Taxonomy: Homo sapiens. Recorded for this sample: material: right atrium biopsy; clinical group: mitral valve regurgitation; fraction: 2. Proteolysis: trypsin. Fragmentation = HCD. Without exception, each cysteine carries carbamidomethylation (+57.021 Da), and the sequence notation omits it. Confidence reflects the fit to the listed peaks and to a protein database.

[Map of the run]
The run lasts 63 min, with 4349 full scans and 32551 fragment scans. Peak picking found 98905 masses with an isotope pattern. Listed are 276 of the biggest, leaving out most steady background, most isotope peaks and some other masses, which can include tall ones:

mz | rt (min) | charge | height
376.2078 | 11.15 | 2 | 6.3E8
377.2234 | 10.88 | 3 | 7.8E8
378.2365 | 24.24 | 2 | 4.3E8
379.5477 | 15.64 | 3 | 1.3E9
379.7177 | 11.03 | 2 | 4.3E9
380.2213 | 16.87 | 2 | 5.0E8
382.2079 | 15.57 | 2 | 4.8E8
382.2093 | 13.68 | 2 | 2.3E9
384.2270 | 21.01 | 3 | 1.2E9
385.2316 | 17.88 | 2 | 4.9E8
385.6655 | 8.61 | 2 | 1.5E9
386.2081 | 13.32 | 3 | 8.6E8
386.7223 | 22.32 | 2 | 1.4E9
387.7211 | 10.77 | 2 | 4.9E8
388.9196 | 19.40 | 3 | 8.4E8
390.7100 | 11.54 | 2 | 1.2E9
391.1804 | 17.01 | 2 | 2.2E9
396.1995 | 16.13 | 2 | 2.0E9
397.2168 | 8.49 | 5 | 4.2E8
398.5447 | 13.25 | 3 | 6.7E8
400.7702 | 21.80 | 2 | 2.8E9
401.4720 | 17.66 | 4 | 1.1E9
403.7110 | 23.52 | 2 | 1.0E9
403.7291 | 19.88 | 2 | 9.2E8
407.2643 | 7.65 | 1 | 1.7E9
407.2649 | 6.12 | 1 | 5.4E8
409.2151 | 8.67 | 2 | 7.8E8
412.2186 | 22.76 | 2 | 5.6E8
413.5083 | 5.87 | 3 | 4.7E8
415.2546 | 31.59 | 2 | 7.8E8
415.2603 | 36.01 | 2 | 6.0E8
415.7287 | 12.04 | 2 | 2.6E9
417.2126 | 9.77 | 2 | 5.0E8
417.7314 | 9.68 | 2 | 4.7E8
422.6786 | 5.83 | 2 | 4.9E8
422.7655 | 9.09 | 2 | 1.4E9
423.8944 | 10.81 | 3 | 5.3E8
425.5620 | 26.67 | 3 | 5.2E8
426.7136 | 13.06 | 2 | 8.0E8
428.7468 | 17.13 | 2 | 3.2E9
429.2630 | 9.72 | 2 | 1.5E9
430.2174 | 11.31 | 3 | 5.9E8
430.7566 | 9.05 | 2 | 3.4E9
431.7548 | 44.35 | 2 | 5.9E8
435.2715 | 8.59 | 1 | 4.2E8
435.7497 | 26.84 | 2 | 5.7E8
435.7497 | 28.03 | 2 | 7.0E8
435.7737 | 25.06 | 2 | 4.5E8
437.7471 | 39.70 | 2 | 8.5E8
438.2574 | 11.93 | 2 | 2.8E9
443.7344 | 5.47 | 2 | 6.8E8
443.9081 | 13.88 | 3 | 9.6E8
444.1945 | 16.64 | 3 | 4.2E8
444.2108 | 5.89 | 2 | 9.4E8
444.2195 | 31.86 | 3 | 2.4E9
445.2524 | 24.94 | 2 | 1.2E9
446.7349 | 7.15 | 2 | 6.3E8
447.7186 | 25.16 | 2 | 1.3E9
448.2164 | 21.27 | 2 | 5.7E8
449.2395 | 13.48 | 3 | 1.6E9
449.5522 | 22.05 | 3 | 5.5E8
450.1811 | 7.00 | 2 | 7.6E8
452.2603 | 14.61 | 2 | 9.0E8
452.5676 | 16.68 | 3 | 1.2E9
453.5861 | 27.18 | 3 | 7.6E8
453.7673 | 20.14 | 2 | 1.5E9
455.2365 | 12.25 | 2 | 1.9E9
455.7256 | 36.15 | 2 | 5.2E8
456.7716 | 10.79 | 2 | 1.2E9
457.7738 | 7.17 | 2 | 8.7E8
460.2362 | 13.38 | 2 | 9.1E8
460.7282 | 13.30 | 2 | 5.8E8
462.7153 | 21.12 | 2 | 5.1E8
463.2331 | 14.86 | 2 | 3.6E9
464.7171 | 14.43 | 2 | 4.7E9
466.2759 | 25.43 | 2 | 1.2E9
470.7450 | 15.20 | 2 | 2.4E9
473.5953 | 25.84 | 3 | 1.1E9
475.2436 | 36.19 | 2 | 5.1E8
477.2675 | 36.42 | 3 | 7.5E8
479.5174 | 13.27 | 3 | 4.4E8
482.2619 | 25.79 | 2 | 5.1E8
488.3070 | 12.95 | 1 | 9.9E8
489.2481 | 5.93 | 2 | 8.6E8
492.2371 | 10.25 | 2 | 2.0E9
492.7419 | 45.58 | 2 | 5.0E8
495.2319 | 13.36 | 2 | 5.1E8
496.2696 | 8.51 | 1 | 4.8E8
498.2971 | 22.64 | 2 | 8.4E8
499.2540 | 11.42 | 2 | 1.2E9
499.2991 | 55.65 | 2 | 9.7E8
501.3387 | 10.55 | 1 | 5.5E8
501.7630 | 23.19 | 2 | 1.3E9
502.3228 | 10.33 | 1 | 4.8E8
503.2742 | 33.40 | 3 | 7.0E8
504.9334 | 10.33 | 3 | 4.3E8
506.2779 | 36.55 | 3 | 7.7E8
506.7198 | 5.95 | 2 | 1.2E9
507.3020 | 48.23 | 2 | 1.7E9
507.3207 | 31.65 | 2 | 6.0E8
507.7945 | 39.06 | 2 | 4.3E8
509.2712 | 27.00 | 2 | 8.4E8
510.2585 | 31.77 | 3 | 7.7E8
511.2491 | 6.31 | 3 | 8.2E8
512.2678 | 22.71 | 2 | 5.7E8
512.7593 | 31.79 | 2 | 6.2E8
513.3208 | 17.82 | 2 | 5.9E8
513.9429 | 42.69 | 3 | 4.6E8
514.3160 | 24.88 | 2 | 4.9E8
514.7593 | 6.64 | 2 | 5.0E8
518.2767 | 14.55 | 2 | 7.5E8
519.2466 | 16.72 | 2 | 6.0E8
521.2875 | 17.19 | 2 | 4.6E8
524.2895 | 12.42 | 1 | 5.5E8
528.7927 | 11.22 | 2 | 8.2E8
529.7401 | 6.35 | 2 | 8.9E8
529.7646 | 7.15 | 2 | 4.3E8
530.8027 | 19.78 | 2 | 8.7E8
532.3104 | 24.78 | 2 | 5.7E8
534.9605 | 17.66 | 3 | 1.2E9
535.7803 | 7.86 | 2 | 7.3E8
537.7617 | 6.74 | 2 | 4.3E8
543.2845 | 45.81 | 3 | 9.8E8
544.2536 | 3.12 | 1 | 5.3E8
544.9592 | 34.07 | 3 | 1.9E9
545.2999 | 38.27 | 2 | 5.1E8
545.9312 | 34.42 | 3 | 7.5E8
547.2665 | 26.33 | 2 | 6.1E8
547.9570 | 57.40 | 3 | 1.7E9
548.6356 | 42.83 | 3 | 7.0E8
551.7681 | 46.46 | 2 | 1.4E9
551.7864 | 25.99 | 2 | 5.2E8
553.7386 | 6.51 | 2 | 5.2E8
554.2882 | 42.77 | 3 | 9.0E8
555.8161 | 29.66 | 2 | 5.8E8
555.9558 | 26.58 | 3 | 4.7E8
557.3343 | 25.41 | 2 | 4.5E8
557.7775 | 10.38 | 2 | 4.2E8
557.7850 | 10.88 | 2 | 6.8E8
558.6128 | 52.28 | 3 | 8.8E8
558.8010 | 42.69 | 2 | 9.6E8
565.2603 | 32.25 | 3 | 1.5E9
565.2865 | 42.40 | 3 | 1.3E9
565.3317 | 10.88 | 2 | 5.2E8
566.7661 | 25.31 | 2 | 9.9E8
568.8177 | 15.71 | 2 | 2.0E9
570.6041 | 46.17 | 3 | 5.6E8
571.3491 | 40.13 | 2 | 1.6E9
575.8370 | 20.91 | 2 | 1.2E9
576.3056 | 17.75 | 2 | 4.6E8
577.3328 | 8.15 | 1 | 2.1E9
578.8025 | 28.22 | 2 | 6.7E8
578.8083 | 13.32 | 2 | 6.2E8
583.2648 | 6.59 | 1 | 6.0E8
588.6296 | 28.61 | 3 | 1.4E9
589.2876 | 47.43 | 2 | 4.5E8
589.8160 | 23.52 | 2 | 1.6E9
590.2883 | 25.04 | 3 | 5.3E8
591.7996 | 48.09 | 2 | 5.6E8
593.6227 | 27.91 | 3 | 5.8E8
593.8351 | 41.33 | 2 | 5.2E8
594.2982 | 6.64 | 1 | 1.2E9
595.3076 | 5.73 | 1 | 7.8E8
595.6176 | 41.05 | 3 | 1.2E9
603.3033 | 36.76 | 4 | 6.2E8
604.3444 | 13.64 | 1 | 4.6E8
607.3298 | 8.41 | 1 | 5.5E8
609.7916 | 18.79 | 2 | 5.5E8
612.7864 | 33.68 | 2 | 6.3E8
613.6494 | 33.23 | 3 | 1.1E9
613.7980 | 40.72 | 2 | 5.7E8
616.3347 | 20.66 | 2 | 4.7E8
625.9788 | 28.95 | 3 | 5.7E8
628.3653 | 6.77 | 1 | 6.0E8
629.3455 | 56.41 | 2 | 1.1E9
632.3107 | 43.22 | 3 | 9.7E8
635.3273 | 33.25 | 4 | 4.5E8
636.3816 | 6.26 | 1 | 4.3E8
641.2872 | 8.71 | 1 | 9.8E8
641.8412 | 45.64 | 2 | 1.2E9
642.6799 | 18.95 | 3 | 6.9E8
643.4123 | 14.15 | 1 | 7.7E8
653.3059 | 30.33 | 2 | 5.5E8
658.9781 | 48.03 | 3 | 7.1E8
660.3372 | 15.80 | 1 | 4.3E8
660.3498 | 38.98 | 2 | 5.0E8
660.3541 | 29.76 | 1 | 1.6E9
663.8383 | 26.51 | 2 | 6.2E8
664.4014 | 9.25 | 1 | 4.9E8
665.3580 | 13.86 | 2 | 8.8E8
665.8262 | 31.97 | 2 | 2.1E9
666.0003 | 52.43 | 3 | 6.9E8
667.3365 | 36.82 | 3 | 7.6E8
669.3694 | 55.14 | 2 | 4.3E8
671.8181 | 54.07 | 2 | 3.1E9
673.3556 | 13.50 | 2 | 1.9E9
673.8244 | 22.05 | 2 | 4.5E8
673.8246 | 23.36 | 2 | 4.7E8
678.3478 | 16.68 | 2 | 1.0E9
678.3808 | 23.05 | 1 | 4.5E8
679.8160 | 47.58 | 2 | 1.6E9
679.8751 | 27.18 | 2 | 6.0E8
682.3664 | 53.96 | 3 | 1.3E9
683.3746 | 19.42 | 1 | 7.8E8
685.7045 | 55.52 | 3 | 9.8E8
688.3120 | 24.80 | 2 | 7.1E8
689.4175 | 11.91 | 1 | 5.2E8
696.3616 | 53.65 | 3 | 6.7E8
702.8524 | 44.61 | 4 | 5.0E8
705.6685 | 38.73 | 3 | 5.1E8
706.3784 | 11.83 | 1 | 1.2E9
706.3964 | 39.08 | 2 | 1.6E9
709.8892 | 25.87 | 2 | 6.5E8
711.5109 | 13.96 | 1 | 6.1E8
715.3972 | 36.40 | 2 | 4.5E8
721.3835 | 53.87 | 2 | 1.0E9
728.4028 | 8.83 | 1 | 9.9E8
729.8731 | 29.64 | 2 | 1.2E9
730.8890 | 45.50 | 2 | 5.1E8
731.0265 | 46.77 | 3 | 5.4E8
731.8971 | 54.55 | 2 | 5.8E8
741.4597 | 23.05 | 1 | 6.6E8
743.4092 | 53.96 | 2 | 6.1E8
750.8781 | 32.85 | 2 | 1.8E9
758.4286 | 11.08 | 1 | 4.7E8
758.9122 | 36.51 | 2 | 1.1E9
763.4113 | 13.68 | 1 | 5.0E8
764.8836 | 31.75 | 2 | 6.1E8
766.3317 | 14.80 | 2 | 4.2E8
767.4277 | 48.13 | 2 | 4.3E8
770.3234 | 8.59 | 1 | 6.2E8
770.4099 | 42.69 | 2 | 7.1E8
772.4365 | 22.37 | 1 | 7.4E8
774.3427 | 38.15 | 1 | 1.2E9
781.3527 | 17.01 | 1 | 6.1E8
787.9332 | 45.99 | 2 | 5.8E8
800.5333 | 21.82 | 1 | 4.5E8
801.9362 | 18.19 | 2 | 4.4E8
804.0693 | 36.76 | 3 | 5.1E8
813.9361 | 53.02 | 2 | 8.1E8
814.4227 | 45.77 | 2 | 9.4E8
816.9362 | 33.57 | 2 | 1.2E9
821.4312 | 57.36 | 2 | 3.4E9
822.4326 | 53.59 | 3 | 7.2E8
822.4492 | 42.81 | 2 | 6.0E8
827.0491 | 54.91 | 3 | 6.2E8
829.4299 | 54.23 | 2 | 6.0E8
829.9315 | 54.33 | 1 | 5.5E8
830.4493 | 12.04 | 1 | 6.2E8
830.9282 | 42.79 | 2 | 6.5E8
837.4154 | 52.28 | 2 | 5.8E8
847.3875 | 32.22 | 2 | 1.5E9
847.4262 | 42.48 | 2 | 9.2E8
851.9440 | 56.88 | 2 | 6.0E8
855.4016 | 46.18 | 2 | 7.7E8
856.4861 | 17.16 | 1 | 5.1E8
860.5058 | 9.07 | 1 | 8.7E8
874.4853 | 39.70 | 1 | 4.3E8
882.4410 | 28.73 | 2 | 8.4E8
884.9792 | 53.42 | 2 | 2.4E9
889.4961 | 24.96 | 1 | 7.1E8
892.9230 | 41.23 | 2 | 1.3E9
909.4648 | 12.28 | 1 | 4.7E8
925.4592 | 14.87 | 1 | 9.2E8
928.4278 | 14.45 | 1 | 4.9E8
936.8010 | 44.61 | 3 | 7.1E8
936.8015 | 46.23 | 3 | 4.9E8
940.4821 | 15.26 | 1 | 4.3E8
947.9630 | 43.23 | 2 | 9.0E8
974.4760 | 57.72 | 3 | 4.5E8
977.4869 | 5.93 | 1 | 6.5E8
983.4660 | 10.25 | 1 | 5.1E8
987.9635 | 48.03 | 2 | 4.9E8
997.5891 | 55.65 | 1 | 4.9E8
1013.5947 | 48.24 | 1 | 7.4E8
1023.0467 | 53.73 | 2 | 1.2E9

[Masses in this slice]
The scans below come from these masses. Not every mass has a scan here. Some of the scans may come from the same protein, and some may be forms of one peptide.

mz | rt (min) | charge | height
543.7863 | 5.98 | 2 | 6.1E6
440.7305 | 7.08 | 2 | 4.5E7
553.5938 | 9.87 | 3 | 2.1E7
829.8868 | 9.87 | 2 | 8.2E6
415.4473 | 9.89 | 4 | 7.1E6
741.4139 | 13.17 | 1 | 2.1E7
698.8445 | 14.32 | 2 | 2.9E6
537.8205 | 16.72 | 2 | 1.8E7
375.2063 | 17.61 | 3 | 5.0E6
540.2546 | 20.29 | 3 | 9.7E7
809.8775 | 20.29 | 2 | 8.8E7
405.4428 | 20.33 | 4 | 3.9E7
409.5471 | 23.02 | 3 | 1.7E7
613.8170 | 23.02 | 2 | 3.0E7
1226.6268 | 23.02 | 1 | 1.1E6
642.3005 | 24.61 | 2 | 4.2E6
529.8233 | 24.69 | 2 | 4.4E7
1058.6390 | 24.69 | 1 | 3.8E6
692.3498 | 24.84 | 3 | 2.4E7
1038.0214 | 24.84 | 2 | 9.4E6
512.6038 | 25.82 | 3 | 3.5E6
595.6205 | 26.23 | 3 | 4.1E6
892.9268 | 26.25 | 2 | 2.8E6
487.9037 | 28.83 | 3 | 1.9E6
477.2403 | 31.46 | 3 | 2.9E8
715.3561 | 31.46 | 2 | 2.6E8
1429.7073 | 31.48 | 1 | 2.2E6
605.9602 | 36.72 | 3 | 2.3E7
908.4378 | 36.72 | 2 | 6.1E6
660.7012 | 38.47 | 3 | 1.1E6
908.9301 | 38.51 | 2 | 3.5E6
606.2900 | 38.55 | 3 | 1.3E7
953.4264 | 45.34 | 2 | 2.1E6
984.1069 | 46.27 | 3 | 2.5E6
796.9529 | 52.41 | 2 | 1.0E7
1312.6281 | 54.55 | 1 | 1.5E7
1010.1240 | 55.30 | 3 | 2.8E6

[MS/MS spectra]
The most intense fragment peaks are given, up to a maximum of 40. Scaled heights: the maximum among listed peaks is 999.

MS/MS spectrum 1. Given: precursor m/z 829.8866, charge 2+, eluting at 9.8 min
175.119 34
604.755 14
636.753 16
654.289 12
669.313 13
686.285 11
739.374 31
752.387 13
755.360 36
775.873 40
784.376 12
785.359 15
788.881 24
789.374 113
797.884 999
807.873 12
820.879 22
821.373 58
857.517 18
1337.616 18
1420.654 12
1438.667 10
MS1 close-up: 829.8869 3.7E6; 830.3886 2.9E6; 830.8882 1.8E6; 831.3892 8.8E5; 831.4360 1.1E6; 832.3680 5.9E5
Assignments:
| m/z | ion |
|---|---|
| 797.884 | prec-CH4SO²⁺ |
| 821.373 | prec-NH3²⁺ |
| 175.119 | y1 |
| 820.879 | prec-H2O²⁺ |
| 1337.616 | y11-CH4SO |
| 636.753 | b10²⁺ |
| 669.313 | b6-CH4SO |
| 1420.654 | b12-CH4SO |
| 686.285 | b11²⁺ |
| 1438.667 | y12-CH4SO |
Putative peptide: RTPM[+15.9949]CAHCNQVIR - very likely, 90%
From: PDZ and LIM domain protein 5 (PDLIM5, Q96HC4)

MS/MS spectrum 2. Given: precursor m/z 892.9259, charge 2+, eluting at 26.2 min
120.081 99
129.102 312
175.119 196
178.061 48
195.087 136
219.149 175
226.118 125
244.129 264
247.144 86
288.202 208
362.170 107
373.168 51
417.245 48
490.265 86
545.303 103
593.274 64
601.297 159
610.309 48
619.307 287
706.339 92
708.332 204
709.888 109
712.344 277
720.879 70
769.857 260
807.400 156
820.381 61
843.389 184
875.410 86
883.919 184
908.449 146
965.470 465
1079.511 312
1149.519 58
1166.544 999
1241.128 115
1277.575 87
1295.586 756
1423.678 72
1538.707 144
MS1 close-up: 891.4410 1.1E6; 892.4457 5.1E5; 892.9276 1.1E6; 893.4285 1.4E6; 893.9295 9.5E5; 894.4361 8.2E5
Assignments:
| m/z | ion |
|---|---|
| 1166.544 | y11 |
| 1295.586 | y12 |
| 965.470 | y9 |
| 1079.511 | y10 |
| 619.307 | b5 |
| 712.344 | y13²⁺ |
| 244.129 | int. DK |
| 769.857 | y14²⁺ |
| 288.202 | y2 |
| 708.332 | y6 |
| 175.119 | y1 |
| 883.919 | prec-H2O²⁺ |
| 843.389 | y15²⁺ |
| 219.149 | a2 |
| 601.297 | b5-H2O |
| 807.400 | y7 |
| 908.449 | y8 |
| 1538.707 | y14 |
| 362.170 | b3 |
| 545.303 | y5 |
| 120.081 | imm. F |
| 706.339 | b6 |
| 1277.575 | y12-H2O |
| 247.144 | b2 |
| 490.265 | b4 |
| 1423.678 | y13 |
| 820.381 | b7 |
| 1149.519 | y11-NH3 |
| 373.168 | int. DKE |
| 417.245 | y3 |
Putative peptide: VFDKESNGTVM[+31.9898]GAELR - very likely, 90%
From: Myosin light chain 4 (MYL4, P12829)

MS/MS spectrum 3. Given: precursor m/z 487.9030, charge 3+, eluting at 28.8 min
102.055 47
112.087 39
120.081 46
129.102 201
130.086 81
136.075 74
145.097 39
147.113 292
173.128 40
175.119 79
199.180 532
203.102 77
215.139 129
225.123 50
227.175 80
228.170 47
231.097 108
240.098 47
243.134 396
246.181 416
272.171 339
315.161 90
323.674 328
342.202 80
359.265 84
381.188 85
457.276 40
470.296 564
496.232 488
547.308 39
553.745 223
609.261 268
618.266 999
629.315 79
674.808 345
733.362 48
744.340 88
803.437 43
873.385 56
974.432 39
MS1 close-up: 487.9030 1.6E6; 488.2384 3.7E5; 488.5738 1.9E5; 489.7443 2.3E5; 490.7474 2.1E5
Assignments:
| m/z | ion |
|---|---|
| 618.266 | y9²⁺ |
| 199.180 | a2 |
| 496.232 | y7²⁺ |
| 243.134 | int. IE |
| 674.808 | y10²⁺ |
| 272.171 | y2 |
| 323.674 | y4²⁺ |
| 609.261 | y9-H2O²⁺ |
| 553.745 | y8²⁺ |
| 215.139 | int. IE-CO |
| 231.097 | int. TE |
| 315.161 | y4-NH3²⁺ |
| 744.340 | y5-NH3 |
| 381.188 | y5²⁺ |
| 227.175 | b2 |
| 629.315 | y4-NH3 |
| 175.119 | y1 |
| 203.102 | int. TE-CO |
| 873.385 | y6-NH3 |
| 225.123 | int. IE-H2O |
| 102.055 | imm. E |
| 974.432 | y7-NH3 |
| 112.087 | imm. R-NH3 |
Putative peptide: LIEDTEDW[+31.9898]RPR - very likely, 90%
From: PDZ and LIM domain protein 5 (PDLIM5, Q96HC4)

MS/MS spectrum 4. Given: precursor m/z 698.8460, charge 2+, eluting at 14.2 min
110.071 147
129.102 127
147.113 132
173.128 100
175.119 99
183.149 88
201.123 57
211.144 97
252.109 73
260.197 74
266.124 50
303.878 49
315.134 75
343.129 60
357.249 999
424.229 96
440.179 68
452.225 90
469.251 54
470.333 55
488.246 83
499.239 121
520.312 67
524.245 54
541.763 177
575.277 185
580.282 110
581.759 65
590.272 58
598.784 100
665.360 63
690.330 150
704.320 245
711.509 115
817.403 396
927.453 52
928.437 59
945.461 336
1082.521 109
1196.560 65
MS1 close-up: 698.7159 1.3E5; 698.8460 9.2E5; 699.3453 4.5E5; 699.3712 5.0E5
Assignments:
| m/z | ion |
|---|---|
| 817.403 | y7 |
| 945.461 | y8 |
| 704.320 | y6 |
| 575.277 | y5 |
| 541.763 | y9²⁺ |
| 690.330 | prec-NH3²⁺ |
| 110.071 | imm. H |
| 580.282 | b5 |
| 1082.521 | y9 |
| 598.784 | y10²⁺ |
| 173.128 | a2 |
| 175.119 | y1 |
| 424.229 | a4 |
| 452.225 | b4 |
| 488.246 | y4 |
| 252.109 | int. NH |
| 1196.560 | y10 |
| 928.437 | y8-NH3 |
| 590.272 | y10-NH3²⁺ |
| 201.123 | b2 |
| 927.453 | y8-H2O |
| 266.124 | int. HQ |
Putative peptide: SINHQIESPSER - near certain, 99%
From: LIM and calponin homology domains-containing protein 1 (LIMCH1, Q9UPQ0)

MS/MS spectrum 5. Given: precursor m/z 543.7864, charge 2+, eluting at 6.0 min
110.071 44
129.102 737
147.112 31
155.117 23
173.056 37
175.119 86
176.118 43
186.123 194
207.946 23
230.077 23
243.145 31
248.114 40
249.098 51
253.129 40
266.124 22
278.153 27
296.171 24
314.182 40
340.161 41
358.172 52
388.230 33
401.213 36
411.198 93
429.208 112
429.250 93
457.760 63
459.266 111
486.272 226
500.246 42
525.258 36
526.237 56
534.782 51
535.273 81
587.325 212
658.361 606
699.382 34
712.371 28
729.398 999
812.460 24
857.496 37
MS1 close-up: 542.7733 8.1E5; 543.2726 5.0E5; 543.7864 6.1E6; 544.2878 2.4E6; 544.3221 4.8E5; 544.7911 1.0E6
Assignments:
| m/z | ion |
|---|---|
| 729.398 | y7 |
| 658.361 | y6 |
| 486.272 | y10²⁺ |
| 587.325 | y5 |
| 186.123 | int. GK |
| 429.208 | b5 |
| 459.266 | y4 |
| 429.250 | y8²⁺ |
| 411.198 | b5-H2O |
| 175.119 | y1 |
| 535.273 | prec-NH3²⁺ |
| 457.760 | y9²⁺ |
| 358.172 | b4 |
| 534.782 | prec-H2O²⁺ |
| 500.246 | b6 |
| 340.161 | b4-H2O |
| 314.182 | int. GGKA |
| 857.496 | y8 |
| 173.056 | b2 |
| 401.213 | a5 |
| 388.230 | y3 |
| 243.145 | int. GGK |
| 712.371 | y7-NH3 |
| 230.077 | b3 |
Putative peptide: DGGKAAQANVR - near certain, 99%
From: PDZ and LIM domain protein 5 (PDLIM5, Q96HC4)

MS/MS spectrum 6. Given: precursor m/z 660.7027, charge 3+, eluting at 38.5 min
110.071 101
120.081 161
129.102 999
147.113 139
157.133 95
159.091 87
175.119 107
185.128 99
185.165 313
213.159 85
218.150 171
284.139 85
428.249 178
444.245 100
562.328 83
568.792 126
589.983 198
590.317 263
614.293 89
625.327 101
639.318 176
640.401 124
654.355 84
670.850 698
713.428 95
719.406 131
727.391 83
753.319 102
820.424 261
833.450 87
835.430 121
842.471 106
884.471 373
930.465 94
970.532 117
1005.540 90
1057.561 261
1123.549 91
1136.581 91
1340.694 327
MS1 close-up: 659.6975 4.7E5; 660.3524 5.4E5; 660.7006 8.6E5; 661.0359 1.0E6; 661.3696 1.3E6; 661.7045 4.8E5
Assignments:
| m/z | ion |
|---|---|
| 129.102 | y1-H2O |
| 670.850 | y11²⁺ |
| 884.471 | y15²⁺ |
| 1340.694 | y11 |
| 185.165 | a2 |
| 590.317 | y15³⁺+i |
| 820.424 | y14²⁺ |
| 1057.561 | y9 |
| 589.983 | y15³⁺ |
| 428.249 | int. LKGE |
| 218.150 | y2 |
| 147.113 | y1 |
| 640.401 | b6 |
| 970.532 | y8 |
| 842.471 | y7 |
| 625.327 | b11-H2O²⁺ |
| 444.245 | y4 |
| 713.428 | y6 |
| 159.091 | imm. W |
| 284.139 | int. PW |
| 213.159 | b2 |
| 727.391 | y12²⁺ |
Putative peptide: VLKGEIPWSQELRPEAK - near certain, 99%
From: 3-phosphoinositide-dependent protein kinase 1 (PDPK1, O15530)

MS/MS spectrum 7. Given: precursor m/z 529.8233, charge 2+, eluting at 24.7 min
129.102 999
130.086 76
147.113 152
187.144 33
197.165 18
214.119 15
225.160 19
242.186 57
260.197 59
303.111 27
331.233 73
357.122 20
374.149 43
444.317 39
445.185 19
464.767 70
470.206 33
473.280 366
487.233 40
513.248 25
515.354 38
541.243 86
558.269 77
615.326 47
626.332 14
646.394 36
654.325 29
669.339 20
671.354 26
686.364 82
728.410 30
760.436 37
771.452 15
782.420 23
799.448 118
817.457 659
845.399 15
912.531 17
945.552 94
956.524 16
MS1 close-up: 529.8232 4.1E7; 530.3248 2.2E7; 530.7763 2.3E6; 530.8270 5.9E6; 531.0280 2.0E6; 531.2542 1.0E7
Assignments:
| m/z | ion |
|---|---|
| 129.102 | y1-H2O |
| 817.457 | y8 |
| 473.280 | y9²⁺ |
| 147.113 | y1 |
| 799.448 | b8 |
| 945.552 | y9 |
| 130.086 | y1-NH3 |
| 331.233 | y3 |
| 464.767 | y9-NH3²⁺ |
| 260.197 | y2 |
| 242.186 | b2 |
| 615.326 | b6 |
| 374.149 | int. GNMA |
| 444.317 | y4 |
| 515.354 | y5 |
| 760.436 | y7 |
| 646.394 | y6 |
| 728.410 | b7 |
| 303.111 | int. GNM |
| 782.420 | b8-NH3 |
| 225.160 | b2-NH3 |
| 912.531 | b9 |
| 771.452 | a8 |
Putative peptide: IKGNMALAIK - near certain, 99%
From: Hydroxysteroid dehydrogenase-like protein 2 (HSDL2, Q6YN16)

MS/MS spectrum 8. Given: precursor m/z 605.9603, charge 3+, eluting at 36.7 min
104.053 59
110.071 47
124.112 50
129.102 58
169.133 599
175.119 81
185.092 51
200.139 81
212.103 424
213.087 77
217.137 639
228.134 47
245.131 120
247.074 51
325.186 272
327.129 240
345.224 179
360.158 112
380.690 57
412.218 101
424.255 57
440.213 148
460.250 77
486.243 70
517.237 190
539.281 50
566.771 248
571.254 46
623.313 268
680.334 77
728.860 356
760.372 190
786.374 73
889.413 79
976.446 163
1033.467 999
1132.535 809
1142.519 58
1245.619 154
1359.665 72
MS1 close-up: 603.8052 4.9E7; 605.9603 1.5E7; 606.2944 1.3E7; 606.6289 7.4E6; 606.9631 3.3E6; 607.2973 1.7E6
Assignments:
| m/z | ion |
|---|---|
| 1033.467 | y9 |
| 1132.535 | y10 |
| 217.137 | a2 |
| 212.103 | int. PN |
| 728.860 | y13²⁺ |
| 325.186 | int. PNI |
| 623.313 | y5 |
| 566.771 | y10²⁺ |
| 327.129 | int. DPN |
| 517.237 | y9²⁺ |
| 760.372 | y6 |
| 345.224 | y3 |
| 976.446 | y8 |
| 1245.619 | y11 |
| 440.213 | int. DPNI |
| 245.131 | b2 |
| 360.158 | b3 |
| 175.119 | y1 |
| 200.139 | int. NI-CO |
| 889.413 | y7 |
| 680.334 | y12²⁺ |
| 460.250 | y4 |
| 213.087 | int. DP |
| 786.374 | y14²⁺ |
| 1359.665 | y12 |
| 486.243 | y13³⁺ |
| 104.053 | imm. M |
| 380.690 | y6²⁺ |
| 424.255 | int. PNIV |
| 185.092 | int. DP-CO |
| 247.074 | int. MD |
| 110.071 | imm. H |
| 228.134 | int. NI |
| 571.254 | b5 |
Putative peptide: IMDPNIVGSEHYDVAR - near certain, 99%
From: ATP synthase F(1) complex subunit beta, mitochondrial (ATP5F1B, P06576)

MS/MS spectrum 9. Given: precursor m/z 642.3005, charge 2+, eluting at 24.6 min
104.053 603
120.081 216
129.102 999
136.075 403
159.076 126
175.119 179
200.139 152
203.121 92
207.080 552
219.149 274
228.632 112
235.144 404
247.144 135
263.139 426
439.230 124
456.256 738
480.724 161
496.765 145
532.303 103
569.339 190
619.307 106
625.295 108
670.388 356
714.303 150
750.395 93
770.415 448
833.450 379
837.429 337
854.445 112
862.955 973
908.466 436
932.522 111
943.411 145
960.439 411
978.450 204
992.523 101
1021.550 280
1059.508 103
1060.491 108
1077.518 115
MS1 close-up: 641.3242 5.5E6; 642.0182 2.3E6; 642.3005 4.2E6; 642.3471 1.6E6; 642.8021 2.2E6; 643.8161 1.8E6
Compared with scan 2, the neutral mass is about 501.25 Da lighter. Shared peaks include scan 2's b2 and b5. Moved by the same mass: scan 2's y6 to 207.080 (y2 here).
Assignments:
| m/z | ion |
|---|---|
| 104.053 | imm. M |
| 207.080 | y2 |
| 960.439 | b9-H2O |
| 219.149 | a2 |
| 120.081 | imm. F |
| 978.450 | b9 |
| 480.724 | b9-H2O²⁺ |
| 247.144 | b2 |
| 1077.518 | b10 |
| 1060.491 | b10-NH3 |
| 619.307 | b5 |
| 1059.508 | b10-H2O |
Putative peptide: VFDKESNGTVMG - very likely, 85%; or other - long shot, 15%
From: Myosin light chain 4 (MYL4, P12829)

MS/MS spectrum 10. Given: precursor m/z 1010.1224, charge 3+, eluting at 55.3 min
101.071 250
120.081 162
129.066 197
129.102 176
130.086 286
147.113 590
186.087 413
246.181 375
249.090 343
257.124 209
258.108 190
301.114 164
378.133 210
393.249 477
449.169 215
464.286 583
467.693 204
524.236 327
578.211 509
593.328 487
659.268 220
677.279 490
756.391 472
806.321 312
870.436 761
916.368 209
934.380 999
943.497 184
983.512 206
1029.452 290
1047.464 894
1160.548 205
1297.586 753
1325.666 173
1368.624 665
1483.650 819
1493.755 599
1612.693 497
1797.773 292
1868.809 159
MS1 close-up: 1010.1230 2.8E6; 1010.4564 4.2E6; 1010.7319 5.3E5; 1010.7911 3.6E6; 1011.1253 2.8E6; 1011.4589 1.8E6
Assignments:
| m/z | ion |
|---|---|
| 934.380 | b8 |
| 1047.464 | b9 |
| 1483.650 | y13 |
| 870.436 | y7 |
| 1297.586 | y11 |
| 1368.624 | y12 |
| 147.113 | y1 |
| 464.286 | y4 |
| 578.211 | b5 |
| 1612.693 | y14 |
| 677.279 | b6 |
| 593.328 | y5 |
| 393.249 | y3 |
| 756.391 | y6 |
| 186.087 | int. GQ |
| 246.181 | y2 |
| 249.090 | b2 |
| 806.321 | b7 |
| 1797.773 | y16 |
| 1029.452 | b9-H2O |
| 130.086 | y1-NH3 |
| 101.071 | imm. Q |
| 659.268 | b6-H2O |
| 449.169 | b4 |
| 378.133 | b3 |
| 916.368 | b8-H2O |
| 257.124 | int. AGQ |
| 983.512 | y8 |
| 1160.548 | b10 |
| 129.066 | int. AG |
| 258.108 | int. EQ |
| 129.102 | y1-H2O |
| 120.081 | imm. F |
| 1868.809 | y17 |
Putative peptide: M[+15.9949]TEAEVEQLLAGQEDAN[-17.0265]GCINYEAFVK - likely, 75%; or other - long shot, 25%
From: Myosin light chain 4 (MYL4, P12829), if the peptide is right

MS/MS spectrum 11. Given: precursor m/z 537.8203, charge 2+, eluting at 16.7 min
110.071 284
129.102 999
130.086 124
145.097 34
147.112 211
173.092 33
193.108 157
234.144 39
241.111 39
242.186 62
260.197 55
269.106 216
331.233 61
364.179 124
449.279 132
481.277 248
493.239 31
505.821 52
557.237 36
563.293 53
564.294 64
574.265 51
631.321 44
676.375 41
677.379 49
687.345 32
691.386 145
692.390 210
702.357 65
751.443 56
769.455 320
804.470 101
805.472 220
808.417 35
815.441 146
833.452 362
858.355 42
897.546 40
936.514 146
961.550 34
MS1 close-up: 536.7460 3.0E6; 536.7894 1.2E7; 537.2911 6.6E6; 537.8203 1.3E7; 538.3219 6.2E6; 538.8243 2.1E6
Relative to scan 7, this peptide measures about 15.99 Da heavier. The peaks in common include that scan's b2, y1, y2 and y3. Shifted by that mass, divided by the ion's charge: scan 7's b6 to 631.321, b8 to 815.441, y8 to 833.452, y9 to 961.550, y9²⁺ to 481.277.
Assignments:
| m/z | ion |
|---|---|
| 129.102 | y1-H2O |
| 833.452 | y8 |
| 769.455 | y8-CH4SO |
| 481.277 | y9²⁺ |
| 147.112 | y1 |
| 815.441 | b8 |
| 449.279 | y9-CH4SO²⁺ |
| 130.086 | y1-NH3 |
| 242.186 | b2 |
| 331.233 | y3 |
| 751.443 | b8-CH4SO |
| 260.197 | y2 |
| 505.821 | prec-CH4SO²⁺ |
| 631.321 | b6 |
| 897.546 | y9-CH4SO |
| 961.550 | y9 |
Putative peptide: IKGNM[+15.9949]ALAIK - near certain, 99%
From: Hydroxysteroid dehydrogenase-like protein 2 (HSDL2, Q6YN16)

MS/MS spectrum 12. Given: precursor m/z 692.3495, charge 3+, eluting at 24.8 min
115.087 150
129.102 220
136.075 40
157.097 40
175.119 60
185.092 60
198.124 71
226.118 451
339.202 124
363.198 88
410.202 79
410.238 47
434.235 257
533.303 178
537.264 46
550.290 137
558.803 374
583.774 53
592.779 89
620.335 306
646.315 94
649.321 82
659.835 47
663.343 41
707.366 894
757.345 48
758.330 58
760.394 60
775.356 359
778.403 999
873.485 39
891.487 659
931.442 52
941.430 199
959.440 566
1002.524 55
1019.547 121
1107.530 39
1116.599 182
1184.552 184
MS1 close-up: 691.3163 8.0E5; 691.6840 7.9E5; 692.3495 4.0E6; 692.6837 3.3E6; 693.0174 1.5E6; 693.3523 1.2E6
Assignments:
| m/z | ion |
|---|---|
| 778.403 | y8 |
| 707.366 | y7 |
| 891.487 | y9 |
| 959.440 | b9 |
| 226.118 | int. PQ |
| 558.803 | y11²⁺ |
| 775.356 | b7 |
| 620.335 | y6 |
| 434.235 | y4 |
| 941.430 | b9-H2O |
| 1184.552 | b11 |
| 1116.599 | y11 |
| 533.303 | y5 |
| 550.290 | y11-NH3²⁺ |
| 339.202 | int. PQL |
| 1019.547 | y10 |
| 646.315 | b6 |
| 592.779 | b11²⁺ |
| 363.198 | y3 |
| 649.321 | b12²⁺ |
| 410.202 | int. PSPQ |
| 198.124 | int. PQ-CO |
| 185.092 | int. PS |
| 175.119 | y1 |
| 760.394 | y8-H2O |
| 758.330 | b7-NH3 |
| 1002.524 | y10-NH3 |
| 583.774 | b11-H2O²⁺ |
| 931.442 | a9 |
| 757.345 | b7-H2O |
| 410.238 | int. PQLA |
| 157.097 | int. PS-CO |
| 873.485 | y9-H2O |
Putative peptide: KTSNSQEPSPQLASSVASTR - near certain, 99%
From: a variant or close relative of PDZ and LIM domain protein 5 (PDLIM5, Q96HC4)

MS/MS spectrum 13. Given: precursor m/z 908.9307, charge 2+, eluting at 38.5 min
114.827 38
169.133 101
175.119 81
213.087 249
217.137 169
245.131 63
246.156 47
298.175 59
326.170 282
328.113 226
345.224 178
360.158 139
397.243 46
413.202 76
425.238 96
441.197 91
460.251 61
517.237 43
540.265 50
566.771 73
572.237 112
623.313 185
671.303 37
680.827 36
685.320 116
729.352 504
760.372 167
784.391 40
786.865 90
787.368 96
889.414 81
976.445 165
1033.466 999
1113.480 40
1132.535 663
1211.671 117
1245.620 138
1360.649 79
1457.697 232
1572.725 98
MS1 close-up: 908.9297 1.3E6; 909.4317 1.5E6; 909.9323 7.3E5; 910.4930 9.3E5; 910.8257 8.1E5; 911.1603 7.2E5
Compared with scan 8, this peptide measures about 0.99 Da heavier. The peaks in common include that scan's y6, y7, y8, y9, y9²⁺, y10, y10²⁺ and y11. Moved by the same mass, divided by the ion's charge: that scan's b5 to 572.237, y12 to 1360.649, y12²⁺ to 680.827, y13²⁺ to 729.352, y14²⁺ to 786.865.
Assignments:
| m/z | ion |
|---|---|
| 1033.466 | y9 |
| 1132.535 | y10 |
| 729.352 | y13²⁺ |
| 326.170 | int. PN[+0.9840]I |
| 213.087 | int. DP |
| 1457.697 | y13 |
| 328.113 | int. DPN[+0.9840] |
| 623.313 | y5 |
| 345.224 | y3 |
| 217.137 | a2 |
| 760.372 | y6 |
| 976.445 | y8 |
| 360.158 | b3 |
| 1245.620 | y11 |
| 685.320 | b6 |
| 572.237 | b5 |
| 1572.725 | y14 |
| 787.368 | y14²⁺+i |
| 425.238 | int. PN[+0.9840]IV |
| 441.197 | int. DPN[+0.9840]I |
| 786.865 | y14²⁺ |
| 175.119 | y1 |
| 889.414 | y7 |
| 1360.649 | y12 |
| 566.771 | y10²⁺ |
| 245.131 | b2 |
| 460.251 | y4 |
| 246.156 | y2 |
| 517.237 | y9²⁺ |
| 784.391 | b7 |
| 680.827 | y12²⁺ |
Putative peptide: IMDPN[+0.9840]IVGSEHYDVAR - near certain, 99%
From: ATP synthase F(1) complex subunit beta, mitochondrial (ATP5F1B, P06576)

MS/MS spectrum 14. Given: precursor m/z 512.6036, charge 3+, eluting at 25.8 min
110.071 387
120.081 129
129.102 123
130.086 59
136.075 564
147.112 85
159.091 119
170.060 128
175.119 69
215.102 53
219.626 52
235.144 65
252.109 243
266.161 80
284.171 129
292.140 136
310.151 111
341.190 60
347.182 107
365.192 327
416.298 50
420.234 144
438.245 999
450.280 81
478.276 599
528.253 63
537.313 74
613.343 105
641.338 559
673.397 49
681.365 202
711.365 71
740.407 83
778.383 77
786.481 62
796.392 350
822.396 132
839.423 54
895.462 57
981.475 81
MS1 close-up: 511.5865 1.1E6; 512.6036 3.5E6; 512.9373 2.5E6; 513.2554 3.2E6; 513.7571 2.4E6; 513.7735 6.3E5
Assignments:
| m/z | ion |
|---|---|
| 438.245 | y4 |
| 478.276 | b4 |
| 136.075 | imm. Y |
| 641.338 | b5 |
| 110.071 | imm. H |
| 796.392 | y8 |
| 365.192 | b3 |
| 252.109 | b2 |
| 681.365 | y7 |
| 420.234 | y4-H2O |
| 292.140 | int. PGH |
| 284.171 | y2 |
| 129.102 | y1-H2O |
| 347.182 | b3-H2O |
| 613.343 | a5 |
| 147.112 | y1 |
| 740.407 | b6 |
| 981.475 | b9-H2O |
| 450.280 | a4 |
| 266.161 | y2-H2O |
| 778.383 | y8-H2O |
| 537.313 | y5 |
| 341.190 | y3 |
| 130.086 | y1-NH3 |
| 895.462 | y9 |
| 215.102 | int. VN[+0.9840] |
| 219.626 | y4²⁺ |
Putative peptide: HNIIYVN[+0.9840]GSVPGHK - near certain, 99%
From: Large ribosomal subunit protein uL3m (MRPL3, P09001)

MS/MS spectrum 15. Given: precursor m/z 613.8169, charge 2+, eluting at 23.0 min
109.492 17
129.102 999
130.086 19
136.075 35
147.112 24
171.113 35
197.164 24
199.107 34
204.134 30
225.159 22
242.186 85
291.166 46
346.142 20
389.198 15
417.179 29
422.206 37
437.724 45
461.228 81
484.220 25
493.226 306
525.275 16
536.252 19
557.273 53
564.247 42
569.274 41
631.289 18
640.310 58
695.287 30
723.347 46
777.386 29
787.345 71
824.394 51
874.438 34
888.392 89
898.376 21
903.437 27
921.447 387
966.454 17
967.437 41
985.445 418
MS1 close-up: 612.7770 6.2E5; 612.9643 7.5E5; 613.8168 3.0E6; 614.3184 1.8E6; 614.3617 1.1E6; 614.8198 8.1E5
Assignments:
| m/z | ion |
|---|---|
| 129.102 | y1-H2O |
| 985.445 | y9 |
| 921.447 | y9-CH4SO |
| 493.226 | y9²⁺ |
| 888.392 | y8 |
| 242.186 | b2 |
| 461.228 | y9-CH4SO²⁺ |
| 787.345 | y7 |
| 640.310 | y6 |
| 557.273 | y10²⁺ |
| 824.394 | y8-CH4SO |
| 723.347 | y7-CH4SO |
| 291.166 | y3 |
| 564.247 | int. PTM[+15.9949]AF |
| 569.274 | y5 |
| 967.437 | y9-H2O |
| 422.206 | y4 |
| 204.134 | y2 |
| 695.287 | int. PTM[+15.9949]AFM |
| 417.179 | int. PTM[+15.9949]A |
| 484.220 | y9-H2O²⁺ |
| 147.112 | y1 |
| 225.159 | b2-NH3 |
| 346.142 | int. PTM[+15.9949] |
| 130.086 | y1-NH3 |
| 525.275 | y10-CH4SO²⁺ |
Putative peptide: LKPTM[+15.9949]AFMSGK - near certain, 99%
From: Hydroxysteroid dehydrogenase-like protein 2 (HSDL2, Q6YN16)

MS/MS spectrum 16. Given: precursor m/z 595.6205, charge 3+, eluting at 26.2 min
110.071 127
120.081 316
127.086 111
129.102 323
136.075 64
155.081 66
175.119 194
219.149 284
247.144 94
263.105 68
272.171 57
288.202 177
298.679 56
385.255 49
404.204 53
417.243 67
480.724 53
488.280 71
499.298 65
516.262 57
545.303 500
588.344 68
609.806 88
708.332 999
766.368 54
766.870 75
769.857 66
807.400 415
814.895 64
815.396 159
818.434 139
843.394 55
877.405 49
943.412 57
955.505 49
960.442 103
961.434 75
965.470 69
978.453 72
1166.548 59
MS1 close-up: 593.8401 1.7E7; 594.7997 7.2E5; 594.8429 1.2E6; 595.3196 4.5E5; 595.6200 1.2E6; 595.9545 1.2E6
The same neutral mass as scan 2, at another charge and at about the same time. Recurring here: scan 2's y3, y5, y6, y7, y9, y11, y14²⁺ and y15²⁺.
Assignments:
| m/z | ion |
|---|---|
| 708.332 | y6 |
| 545.303 | y5 |
| 807.400 | y7 |
| 120.081 | imm. F |
| 219.149 | a2 |
| 175.119 | y1 |
| 288.202 | y2 |
| 960.442 | b9-H2O |
| 247.144 | b2 |
| 978.453 | b9 |
| 488.280 | y4 |
| 965.470 | y9 |
| 263.105 | int. VM[+31.9898] |
| 417.243 | y3 |
| 769.857 | y14²⁺ |
| 1166.548 | y11 |
| 843.394 | y15²⁺ |
| 480.724 | b9-H2O²⁺ |
| 404.204 | y7²⁺ |
| 877.405 | b8 |
Putative peptide: VFDKESNGTVM[+31.9898]GAELR - very likely, 90%
From: Myosin light chain 4 (MYL4, P12829)

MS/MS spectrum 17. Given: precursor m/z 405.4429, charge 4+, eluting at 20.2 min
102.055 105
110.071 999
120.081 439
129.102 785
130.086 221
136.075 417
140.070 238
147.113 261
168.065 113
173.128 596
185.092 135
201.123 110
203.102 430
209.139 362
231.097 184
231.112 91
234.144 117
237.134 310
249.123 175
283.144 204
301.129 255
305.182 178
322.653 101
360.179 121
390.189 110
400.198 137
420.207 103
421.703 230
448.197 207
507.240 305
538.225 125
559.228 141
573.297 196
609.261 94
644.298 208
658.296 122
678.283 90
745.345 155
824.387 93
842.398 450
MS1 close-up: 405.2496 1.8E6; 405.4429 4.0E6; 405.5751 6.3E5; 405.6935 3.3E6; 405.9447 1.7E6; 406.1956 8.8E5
Assignments:
| m/z | ion |
|---|---|
| 110.071 | imm. H |
| 129.102 | y1-H2O |
| 842.398 | y8 |
| 120.081 | imm. F |
| 203.102 | a2 |
| 136.075 | imm. Y |
| 209.139 | int. HV-CO |
| 237.134 | int. HV |
| 507.240 | y5 |
| 147.113 | y1 |
| 301.129 | int. YH |
| 421.703 | y8²⁺ |
| 130.086 | y1-NH3 |
| 644.298 | y6 |
| 448.197 | int. FYH |
| 231.097 | b2 |
| 305.182 | y3 |
| 249.123 | y7³⁺ |
| 745.345 | y7 |
| 400.198 | int. YHV |
| 538.225 | int. PTHSD |
| 360.179 | y10³⁺ |
| 234.144 | y2 |
| 102.055 | imm. E |
| 420.207 | y4 |
| 322.653 | y6²⁺ |
| 609.261 | int. PTHSDA |
| 824.387 | y8-H2O |
| 678.283 | b5 |
Putative peptide: TEFYHVPTHSDASK - near certain, 99%
From: PDZ and LIM domain protein 5 (PDLIM5, Q96HC4)

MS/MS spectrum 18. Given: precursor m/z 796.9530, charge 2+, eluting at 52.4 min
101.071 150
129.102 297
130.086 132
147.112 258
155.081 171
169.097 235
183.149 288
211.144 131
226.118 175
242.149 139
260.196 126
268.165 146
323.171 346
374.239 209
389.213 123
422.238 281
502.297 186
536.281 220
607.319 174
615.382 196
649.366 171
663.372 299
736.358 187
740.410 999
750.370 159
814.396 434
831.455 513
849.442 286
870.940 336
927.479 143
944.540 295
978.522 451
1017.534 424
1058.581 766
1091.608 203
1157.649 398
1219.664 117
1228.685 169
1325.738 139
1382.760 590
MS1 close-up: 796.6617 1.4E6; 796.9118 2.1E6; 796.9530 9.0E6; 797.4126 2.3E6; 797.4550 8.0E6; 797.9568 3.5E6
Assignments:
| m/z | ion |
|---|---|
| 740.410 | y14²⁺ |
| 1058.581 | y9 |
| 1382.760 | y13 |
| 831.455 | y7 |
| 978.522 | b10 |
| 1157.649 | y10 |
| 323.171 | int. PGPA |
| 663.372 | y12²⁺ |
| 129.102 | y1-H2O |
| 944.540 | y8 |
| 183.149 | a2 |
| 422.238 | int. PGPAV |
| 147.112 | y1 |
| 169.097 | int. PA |
| 536.281 | int. PGPAVN |
| 374.239 | y3 |
| 1091.608 | b11 |
| 615.382 | y5 |
| 502.297 | y4 |
| 226.118 | int. GPA |
| 649.366 | b7 |
| 155.081 | int. PG |
| 1228.685 | y11 |
| 101.071 | imm. Q |
| 268.165 | b3 |
| 242.149 | int. IQ |
| 1325.738 | y12 |
| 130.086 | y1-NH3 |
| 211.144 | b2 |
| 260.196 | y2 |
| 1219.664 | b12 |
Putative peptide: LPGPAVNLSEIQNIK - near certain, 99%
From: Small muscular protein (SMPX, Q9UHP9)

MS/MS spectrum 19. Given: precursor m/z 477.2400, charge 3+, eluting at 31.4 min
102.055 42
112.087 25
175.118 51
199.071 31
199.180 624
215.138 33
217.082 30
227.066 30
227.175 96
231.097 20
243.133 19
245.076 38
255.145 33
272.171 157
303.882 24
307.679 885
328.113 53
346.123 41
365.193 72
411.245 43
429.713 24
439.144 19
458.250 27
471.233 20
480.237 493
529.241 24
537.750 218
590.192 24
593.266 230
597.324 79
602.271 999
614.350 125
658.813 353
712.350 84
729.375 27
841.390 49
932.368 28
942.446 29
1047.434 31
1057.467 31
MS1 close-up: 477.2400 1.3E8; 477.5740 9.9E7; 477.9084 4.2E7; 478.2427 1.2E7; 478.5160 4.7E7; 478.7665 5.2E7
Relative to scan 3, the neutral mass is about 31.99 Da lighter. Shared peaks include that scan's b2, y1 and y2. Moved by the same mass, divided by the ion's charge: scan 3's y4²⁺ to 307.679, y5²⁺ to 365.193, y7²⁺ to 480.237, y8²⁺ to 537.750, y9²⁺ to 602.271.
Assignments:
| m/z | ion |
|---|---|
| 602.271 | y9²⁺ |
| 307.679 | y4²⁺ |
| 199.180 | a2 |
| 480.237 | y7²⁺ |
| 658.813 | y10²⁺ |
| 593.266 | y9-H2O²⁺ |
| 537.750 | y8²⁺ |
| 272.171 | y2 |
| 614.350 | y4 |
| 227.175 | b2 |
| 712.350 | y5-NH3 |
| 597.324 | y4-NH3 |
| 365.193 | y5²⁺ |
| 328.113 | int. EDT-H2O |
| 175.118 | y1 |
| 841.390 | y6-NH3 |
| 411.245 | y3-NH3 |
| 102.055 | imm. E |
| 346.123 | int. EDT |
| 245.076 | int. ED |
| 255.145 | y2-NH3 |
| 215.138 | int. IE-CO |
| 1057.467 | y8-NH3 |
| 199.071 | int. DT-H2O |
| 227.066 | int. ED-H2O |
| 217.082 | int. DT |
| 942.446 | y7-NH3 |
| 729.375 | y5 |
| 112.087 | imm. R-NH3 |
| 429.713 | y6²⁺ |
| 529.241 | y8-NH3²⁺ |
| 471.233 | prec-H2O³⁺ |
| 231.097 | int. TE |
| 243.133 | int. IE |
Putative peptide: LIEDTEDWRPR - near certain, 99%
From: PDZ and LIM domain protein 5 (PDLIM5, Q96HC4)

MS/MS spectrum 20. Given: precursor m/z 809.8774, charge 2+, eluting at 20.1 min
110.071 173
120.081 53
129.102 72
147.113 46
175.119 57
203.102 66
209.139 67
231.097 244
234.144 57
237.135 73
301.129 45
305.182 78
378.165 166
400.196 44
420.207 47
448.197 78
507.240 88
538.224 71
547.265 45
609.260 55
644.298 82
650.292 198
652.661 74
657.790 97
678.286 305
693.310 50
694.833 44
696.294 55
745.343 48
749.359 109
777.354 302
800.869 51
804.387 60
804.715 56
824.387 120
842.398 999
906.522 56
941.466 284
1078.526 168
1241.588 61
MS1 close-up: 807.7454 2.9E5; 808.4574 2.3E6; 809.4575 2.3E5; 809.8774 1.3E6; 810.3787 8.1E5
Same neutral mass as scan 17, at another charge and at about the same time. The peaks in common include that scan's y1, y2, y3, y4, y5, y6, y7 and y8.
Assignments:
| m/z | ion |
|---|---|
| 842.398 | y8 |
| 678.286 | b5 |
| 777.354 | b6 |
| 941.466 | y9 |
| 231.097 | b2 |
| 650.292 | a5 |
| 110.071 | imm. H |
| 1078.526 | y10 |
| 378.165 | b3 |
| 824.387 | y8-H2O |
| 749.359 | a6 |
| 657.790 | b11²⁺ |
| 507.240 | y5 |
| 644.298 | y6 |
| 305.182 | y3 |
| 448.197 | int. FYH |
| 237.135 | int. HV |
| 129.102 | y1-H2O |
| 538.224 | int. PTHSD |
| 209.139 | int. HV-CO |
| 203.102 | a2 |
| 1241.588 | y11 |
| 234.144 | y2 |
| 609.260 | int. PTHSDA |
| 120.081 | imm. F |
| 800.869 | prec-H2O²⁺ |
| 693.310 | b12²⁺ |
| 745.343 | y7 |
| 420.207 | y4 |
| 147.113 | y1 |
| 547.265 | int. FYHV |
| 301.129 | int. YH |
| 400.196 | int. YHV |
| 694.833 | y12²⁺ |
Putative peptide: TEFYHVPTHSDASK - near certain, 99%
From: PDZ and LIM domain protein 5 (PDLIM5, Q96HC4)

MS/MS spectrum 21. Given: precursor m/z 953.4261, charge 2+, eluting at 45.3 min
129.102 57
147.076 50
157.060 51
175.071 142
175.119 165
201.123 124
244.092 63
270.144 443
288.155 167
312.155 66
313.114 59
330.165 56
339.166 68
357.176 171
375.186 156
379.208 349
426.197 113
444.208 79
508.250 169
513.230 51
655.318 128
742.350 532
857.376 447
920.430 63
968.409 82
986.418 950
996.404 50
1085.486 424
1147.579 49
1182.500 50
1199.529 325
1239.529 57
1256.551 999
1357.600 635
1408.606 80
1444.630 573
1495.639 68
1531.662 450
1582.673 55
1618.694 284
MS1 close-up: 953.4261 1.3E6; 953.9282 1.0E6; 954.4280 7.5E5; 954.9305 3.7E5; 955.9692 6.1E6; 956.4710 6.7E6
Assignments:
| m/z | ion |
|---|---|
| 1256.551 | y11 |
| 986.418 | y8 |
| 1357.600 | y12 |
| 1444.630 | y13 |
| 742.350 | y6 |
| 1531.662 | y14 |
| 857.376 | y7 |
| 270.144 | b3-H2O |
| 1085.486 | y9 |
| 379.208 | y3 |
| 1199.529 | y10 |
| 1618.694 | y15 |
| 357.176 | b4-H2O |
| 508.250 | y4 |
| 288.155 | b3 |
| 175.119 | y1 |
| 375.186 | b4 |
| 175.071 | b2 |
| 655.318 | y5 |
| 201.123 | int. SL |
| 968.409 | y8-H2O |
| 444.208 | b5-H2O |
| 920.430 | b10 |
| 1239.529 | y11-NH3 |
| 157.060 | b2-H2O |
| 1182.500 | y10-NH3 |
| 147.076 | a2 |
Putative peptide: SSLSSSTGNVEDSFEGFR - near certain, 99%
From: Isoform 6 of PDZ and LIM domain protein 5 (PDLIM5, Q96HC4-6)

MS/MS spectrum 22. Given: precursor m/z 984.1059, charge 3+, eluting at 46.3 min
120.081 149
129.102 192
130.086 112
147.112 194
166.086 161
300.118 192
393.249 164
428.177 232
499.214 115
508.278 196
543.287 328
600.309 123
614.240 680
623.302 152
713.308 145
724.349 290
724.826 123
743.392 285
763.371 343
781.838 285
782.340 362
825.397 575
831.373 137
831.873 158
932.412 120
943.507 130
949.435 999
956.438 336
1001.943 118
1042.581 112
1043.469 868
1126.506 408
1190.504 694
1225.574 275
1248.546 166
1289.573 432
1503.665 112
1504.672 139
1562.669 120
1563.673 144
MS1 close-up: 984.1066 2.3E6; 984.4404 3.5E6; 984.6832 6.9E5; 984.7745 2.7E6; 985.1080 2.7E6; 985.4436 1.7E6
Assignments:
| m/z | ion |
|---|---|
| 949.435 | b10 |
| 1043.469 | y9 |
| 1190.504 | y10 |
| 614.240 | int. PSDQAD |
| 825.397 | y7 |
| 1289.573 | y11 |
| 1126.506 | y10-CH4SO |
| 782.340 | b16²⁺+i |
| 763.371 | b8 |
| 956.438 | y8 |
| 543.287 | b6 |
| 724.349 | y6 |
| 781.838 | b16²⁺ |
| 1225.574 | y11-CH4SO |
| 428.177 | int. PSDQ |
| 508.278 | y4 |
| 147.112 | y1 |
| 300.118 | int. PSD |
| 129.102 | y1-H2O |
| 1248.546 | b13 |
| 393.249 | y3 |
| 831.873 | b17²⁺+i |
| 623.302 | y5 |
| 120.081 | imm. F |
| 1563.673 | b16+i |
| 1504.672 | y13+i |
| 831.373 | b17²⁺ |
| 600.309 | b7 |
| 1562.669 | b16 |
| 932.412 | b10-NH3 |
| 499.214 | int. PSDQA |
| 130.086 | y1-NH3 |
| 1503.665 | y13 |
Putative peptide: SKGGNVGYGEPSDQADVVM[+15.9949]SMTTDDFVK - near certain, 99%
From: Hydroxysteroid dehydrogenase-like protein 2 (HSDL2, Q6YN16)

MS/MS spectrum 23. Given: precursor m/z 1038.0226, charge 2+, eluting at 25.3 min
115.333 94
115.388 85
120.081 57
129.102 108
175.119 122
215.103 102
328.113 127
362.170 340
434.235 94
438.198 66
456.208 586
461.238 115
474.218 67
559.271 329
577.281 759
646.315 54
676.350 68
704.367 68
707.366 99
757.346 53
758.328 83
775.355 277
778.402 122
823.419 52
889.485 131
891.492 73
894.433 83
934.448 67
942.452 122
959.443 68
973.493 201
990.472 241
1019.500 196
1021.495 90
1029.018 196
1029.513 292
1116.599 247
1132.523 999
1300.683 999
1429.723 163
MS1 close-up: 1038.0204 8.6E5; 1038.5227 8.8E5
Same neutral mass as scan 12, in a different charge state. Shared peaks include that scan's b7, b9, y1, y4, y7, y8, y9 and y11.
Assignments:
| m/z | ion |
|---|---|
| 1300.683 | y13 |
| 1029.513 | prec-NH3²⁺ |
| 775.355 | b7 |
| 1116.599 | y11 |
| 1029.018 | prec-H2O²⁺ |
| 1429.723 | y14 |
| 778.402 | y8 |
| 942.452 | b19-NH3²⁺ |
| 175.119 | y1 |
| 707.366 | y7 |
| 434.235 | y4 |
| 758.328 | b7-NH3 |
| 891.492 | y9 |
| 959.443 | b9 |
| 646.315 | b6 |
| 757.346 | b7-H2O |
Putative peptide: KTSNSQEPSPQLASSVASTR - very likely, 90%
From: a variant or close relative of PDZ and LIM domain protein 5 (PDLIM5, Q96HC4)

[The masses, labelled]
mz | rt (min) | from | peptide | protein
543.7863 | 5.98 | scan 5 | DGGKAAQANVR | PDLIM5
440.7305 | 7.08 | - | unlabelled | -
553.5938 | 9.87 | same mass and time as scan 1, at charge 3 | RTPM[+15.9949]CAHCNQVIR | PDLIM5
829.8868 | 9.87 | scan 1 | RTPM[+15.9949]CAHCNQVIR | PDLIM5
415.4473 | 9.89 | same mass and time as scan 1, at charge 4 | RTPM[+15.9949]CAHCNQVIR | PDLIM5
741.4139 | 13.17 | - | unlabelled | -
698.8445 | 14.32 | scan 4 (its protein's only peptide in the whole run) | SINHQIESPSER | LIMCH1 (rests on one peptide)
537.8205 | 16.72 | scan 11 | IKGNM[+15.9949]ALAIK | HSDL2
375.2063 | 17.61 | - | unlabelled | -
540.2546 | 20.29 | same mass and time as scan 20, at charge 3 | TEFYHVPTHSDASK | PDLIM5
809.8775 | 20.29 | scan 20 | TEFYHVPTHSDASK | PDLIM5
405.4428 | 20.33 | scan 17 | TEFYHVPTHSDASK | PDLIM5
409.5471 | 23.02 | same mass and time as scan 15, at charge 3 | LKPTM[+15.9949]AFMSGK | HSDL2
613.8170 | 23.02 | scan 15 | LKPTM[+15.9949]AFMSGK | HSDL2
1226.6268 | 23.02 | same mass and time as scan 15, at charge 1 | LKPTM[+15.9949]AFMSGK | HSDL2
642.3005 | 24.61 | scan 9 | VFDKESNGTVMG | MYL4
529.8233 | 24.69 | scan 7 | IKGNMALAIK | HSDL2
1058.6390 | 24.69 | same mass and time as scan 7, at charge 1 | IKGNMALAIK | HSDL2
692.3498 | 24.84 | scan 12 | KTSNSQEPSPQLASSVASTR | a variant or close relative of PDLIM5
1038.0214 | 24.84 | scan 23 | KTSNSQEPSPQLASSVASTR | a variant or close relative of PDLIM5
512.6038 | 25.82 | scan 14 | HNIIYVN[+0.9840]GSVPGHK | MRPL3
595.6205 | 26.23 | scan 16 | VFDKESNGTVM[+31.9898]GAELR | MYL4
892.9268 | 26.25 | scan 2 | VFDKESNGTVM[+31.9898]GAELR | MYL4
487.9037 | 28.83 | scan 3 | LIEDTEDW[+31.9898]RPR | PDLIM5
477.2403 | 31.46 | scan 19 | LIEDTEDWRPR | PDLIM5
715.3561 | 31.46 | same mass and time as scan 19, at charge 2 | LIEDTEDWRPR | PDLIM5
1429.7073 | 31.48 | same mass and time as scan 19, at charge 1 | LIEDTEDWRPR | PDLIM5
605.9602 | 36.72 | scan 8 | IMDPNIVGSEHYDVAR | ATP5F1B
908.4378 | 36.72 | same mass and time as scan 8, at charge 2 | IMDPNIVGSEHYDVAR | ATP5F1B
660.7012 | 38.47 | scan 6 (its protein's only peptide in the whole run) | VLKGEIPWSQELRPEAK | PDPK1 (rests on one peptide)
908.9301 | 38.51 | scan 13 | IMDPN[+0.9840]IVGSEHYDVAR | ATP5F1B
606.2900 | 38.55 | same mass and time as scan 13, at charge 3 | IMDPN[+0.9840]IVGSEHYDVAR | ATP5F1B
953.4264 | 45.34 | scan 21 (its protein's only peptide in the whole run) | SSLSSSTGNVEDSFEGFR | PDLIM5 (rests on one peptide)
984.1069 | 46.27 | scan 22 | SKGGNVGYGEPSDQADVVM[+15.9949]SMTTDDFVK | HSDL2
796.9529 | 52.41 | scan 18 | LPGPAVNLSEIQNIK | SMPX
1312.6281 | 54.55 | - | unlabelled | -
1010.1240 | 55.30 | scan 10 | M[+15.9949]TEAEVEQLLAGQEDAN[-17.0265]GCINYEAFVK (uncertain) | MYL4, if the peptide is right

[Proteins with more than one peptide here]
- Scans 1, 3, 5, 12, 17, 19, 20 and 23: 5 peptides of PDZ and LIM domain protein 5 (PDLIM5, Q96HC4) or of its close relatives.
- Scans 2, 9 and 16: 2 peptides of Myosin light chain 4 (MYL4, P12829). These scans cover residues 141-156 of its 197 residues. Scan 10 may belong here too.
- Scans 7, 11, 15 and 22: 3 peptides of Hydroxysteroid dehydrogenase-like protein 2 (HSDL2, Q6YN16). These scans cover residues 351-378, 384-394 and 397-406 of its 418 residues.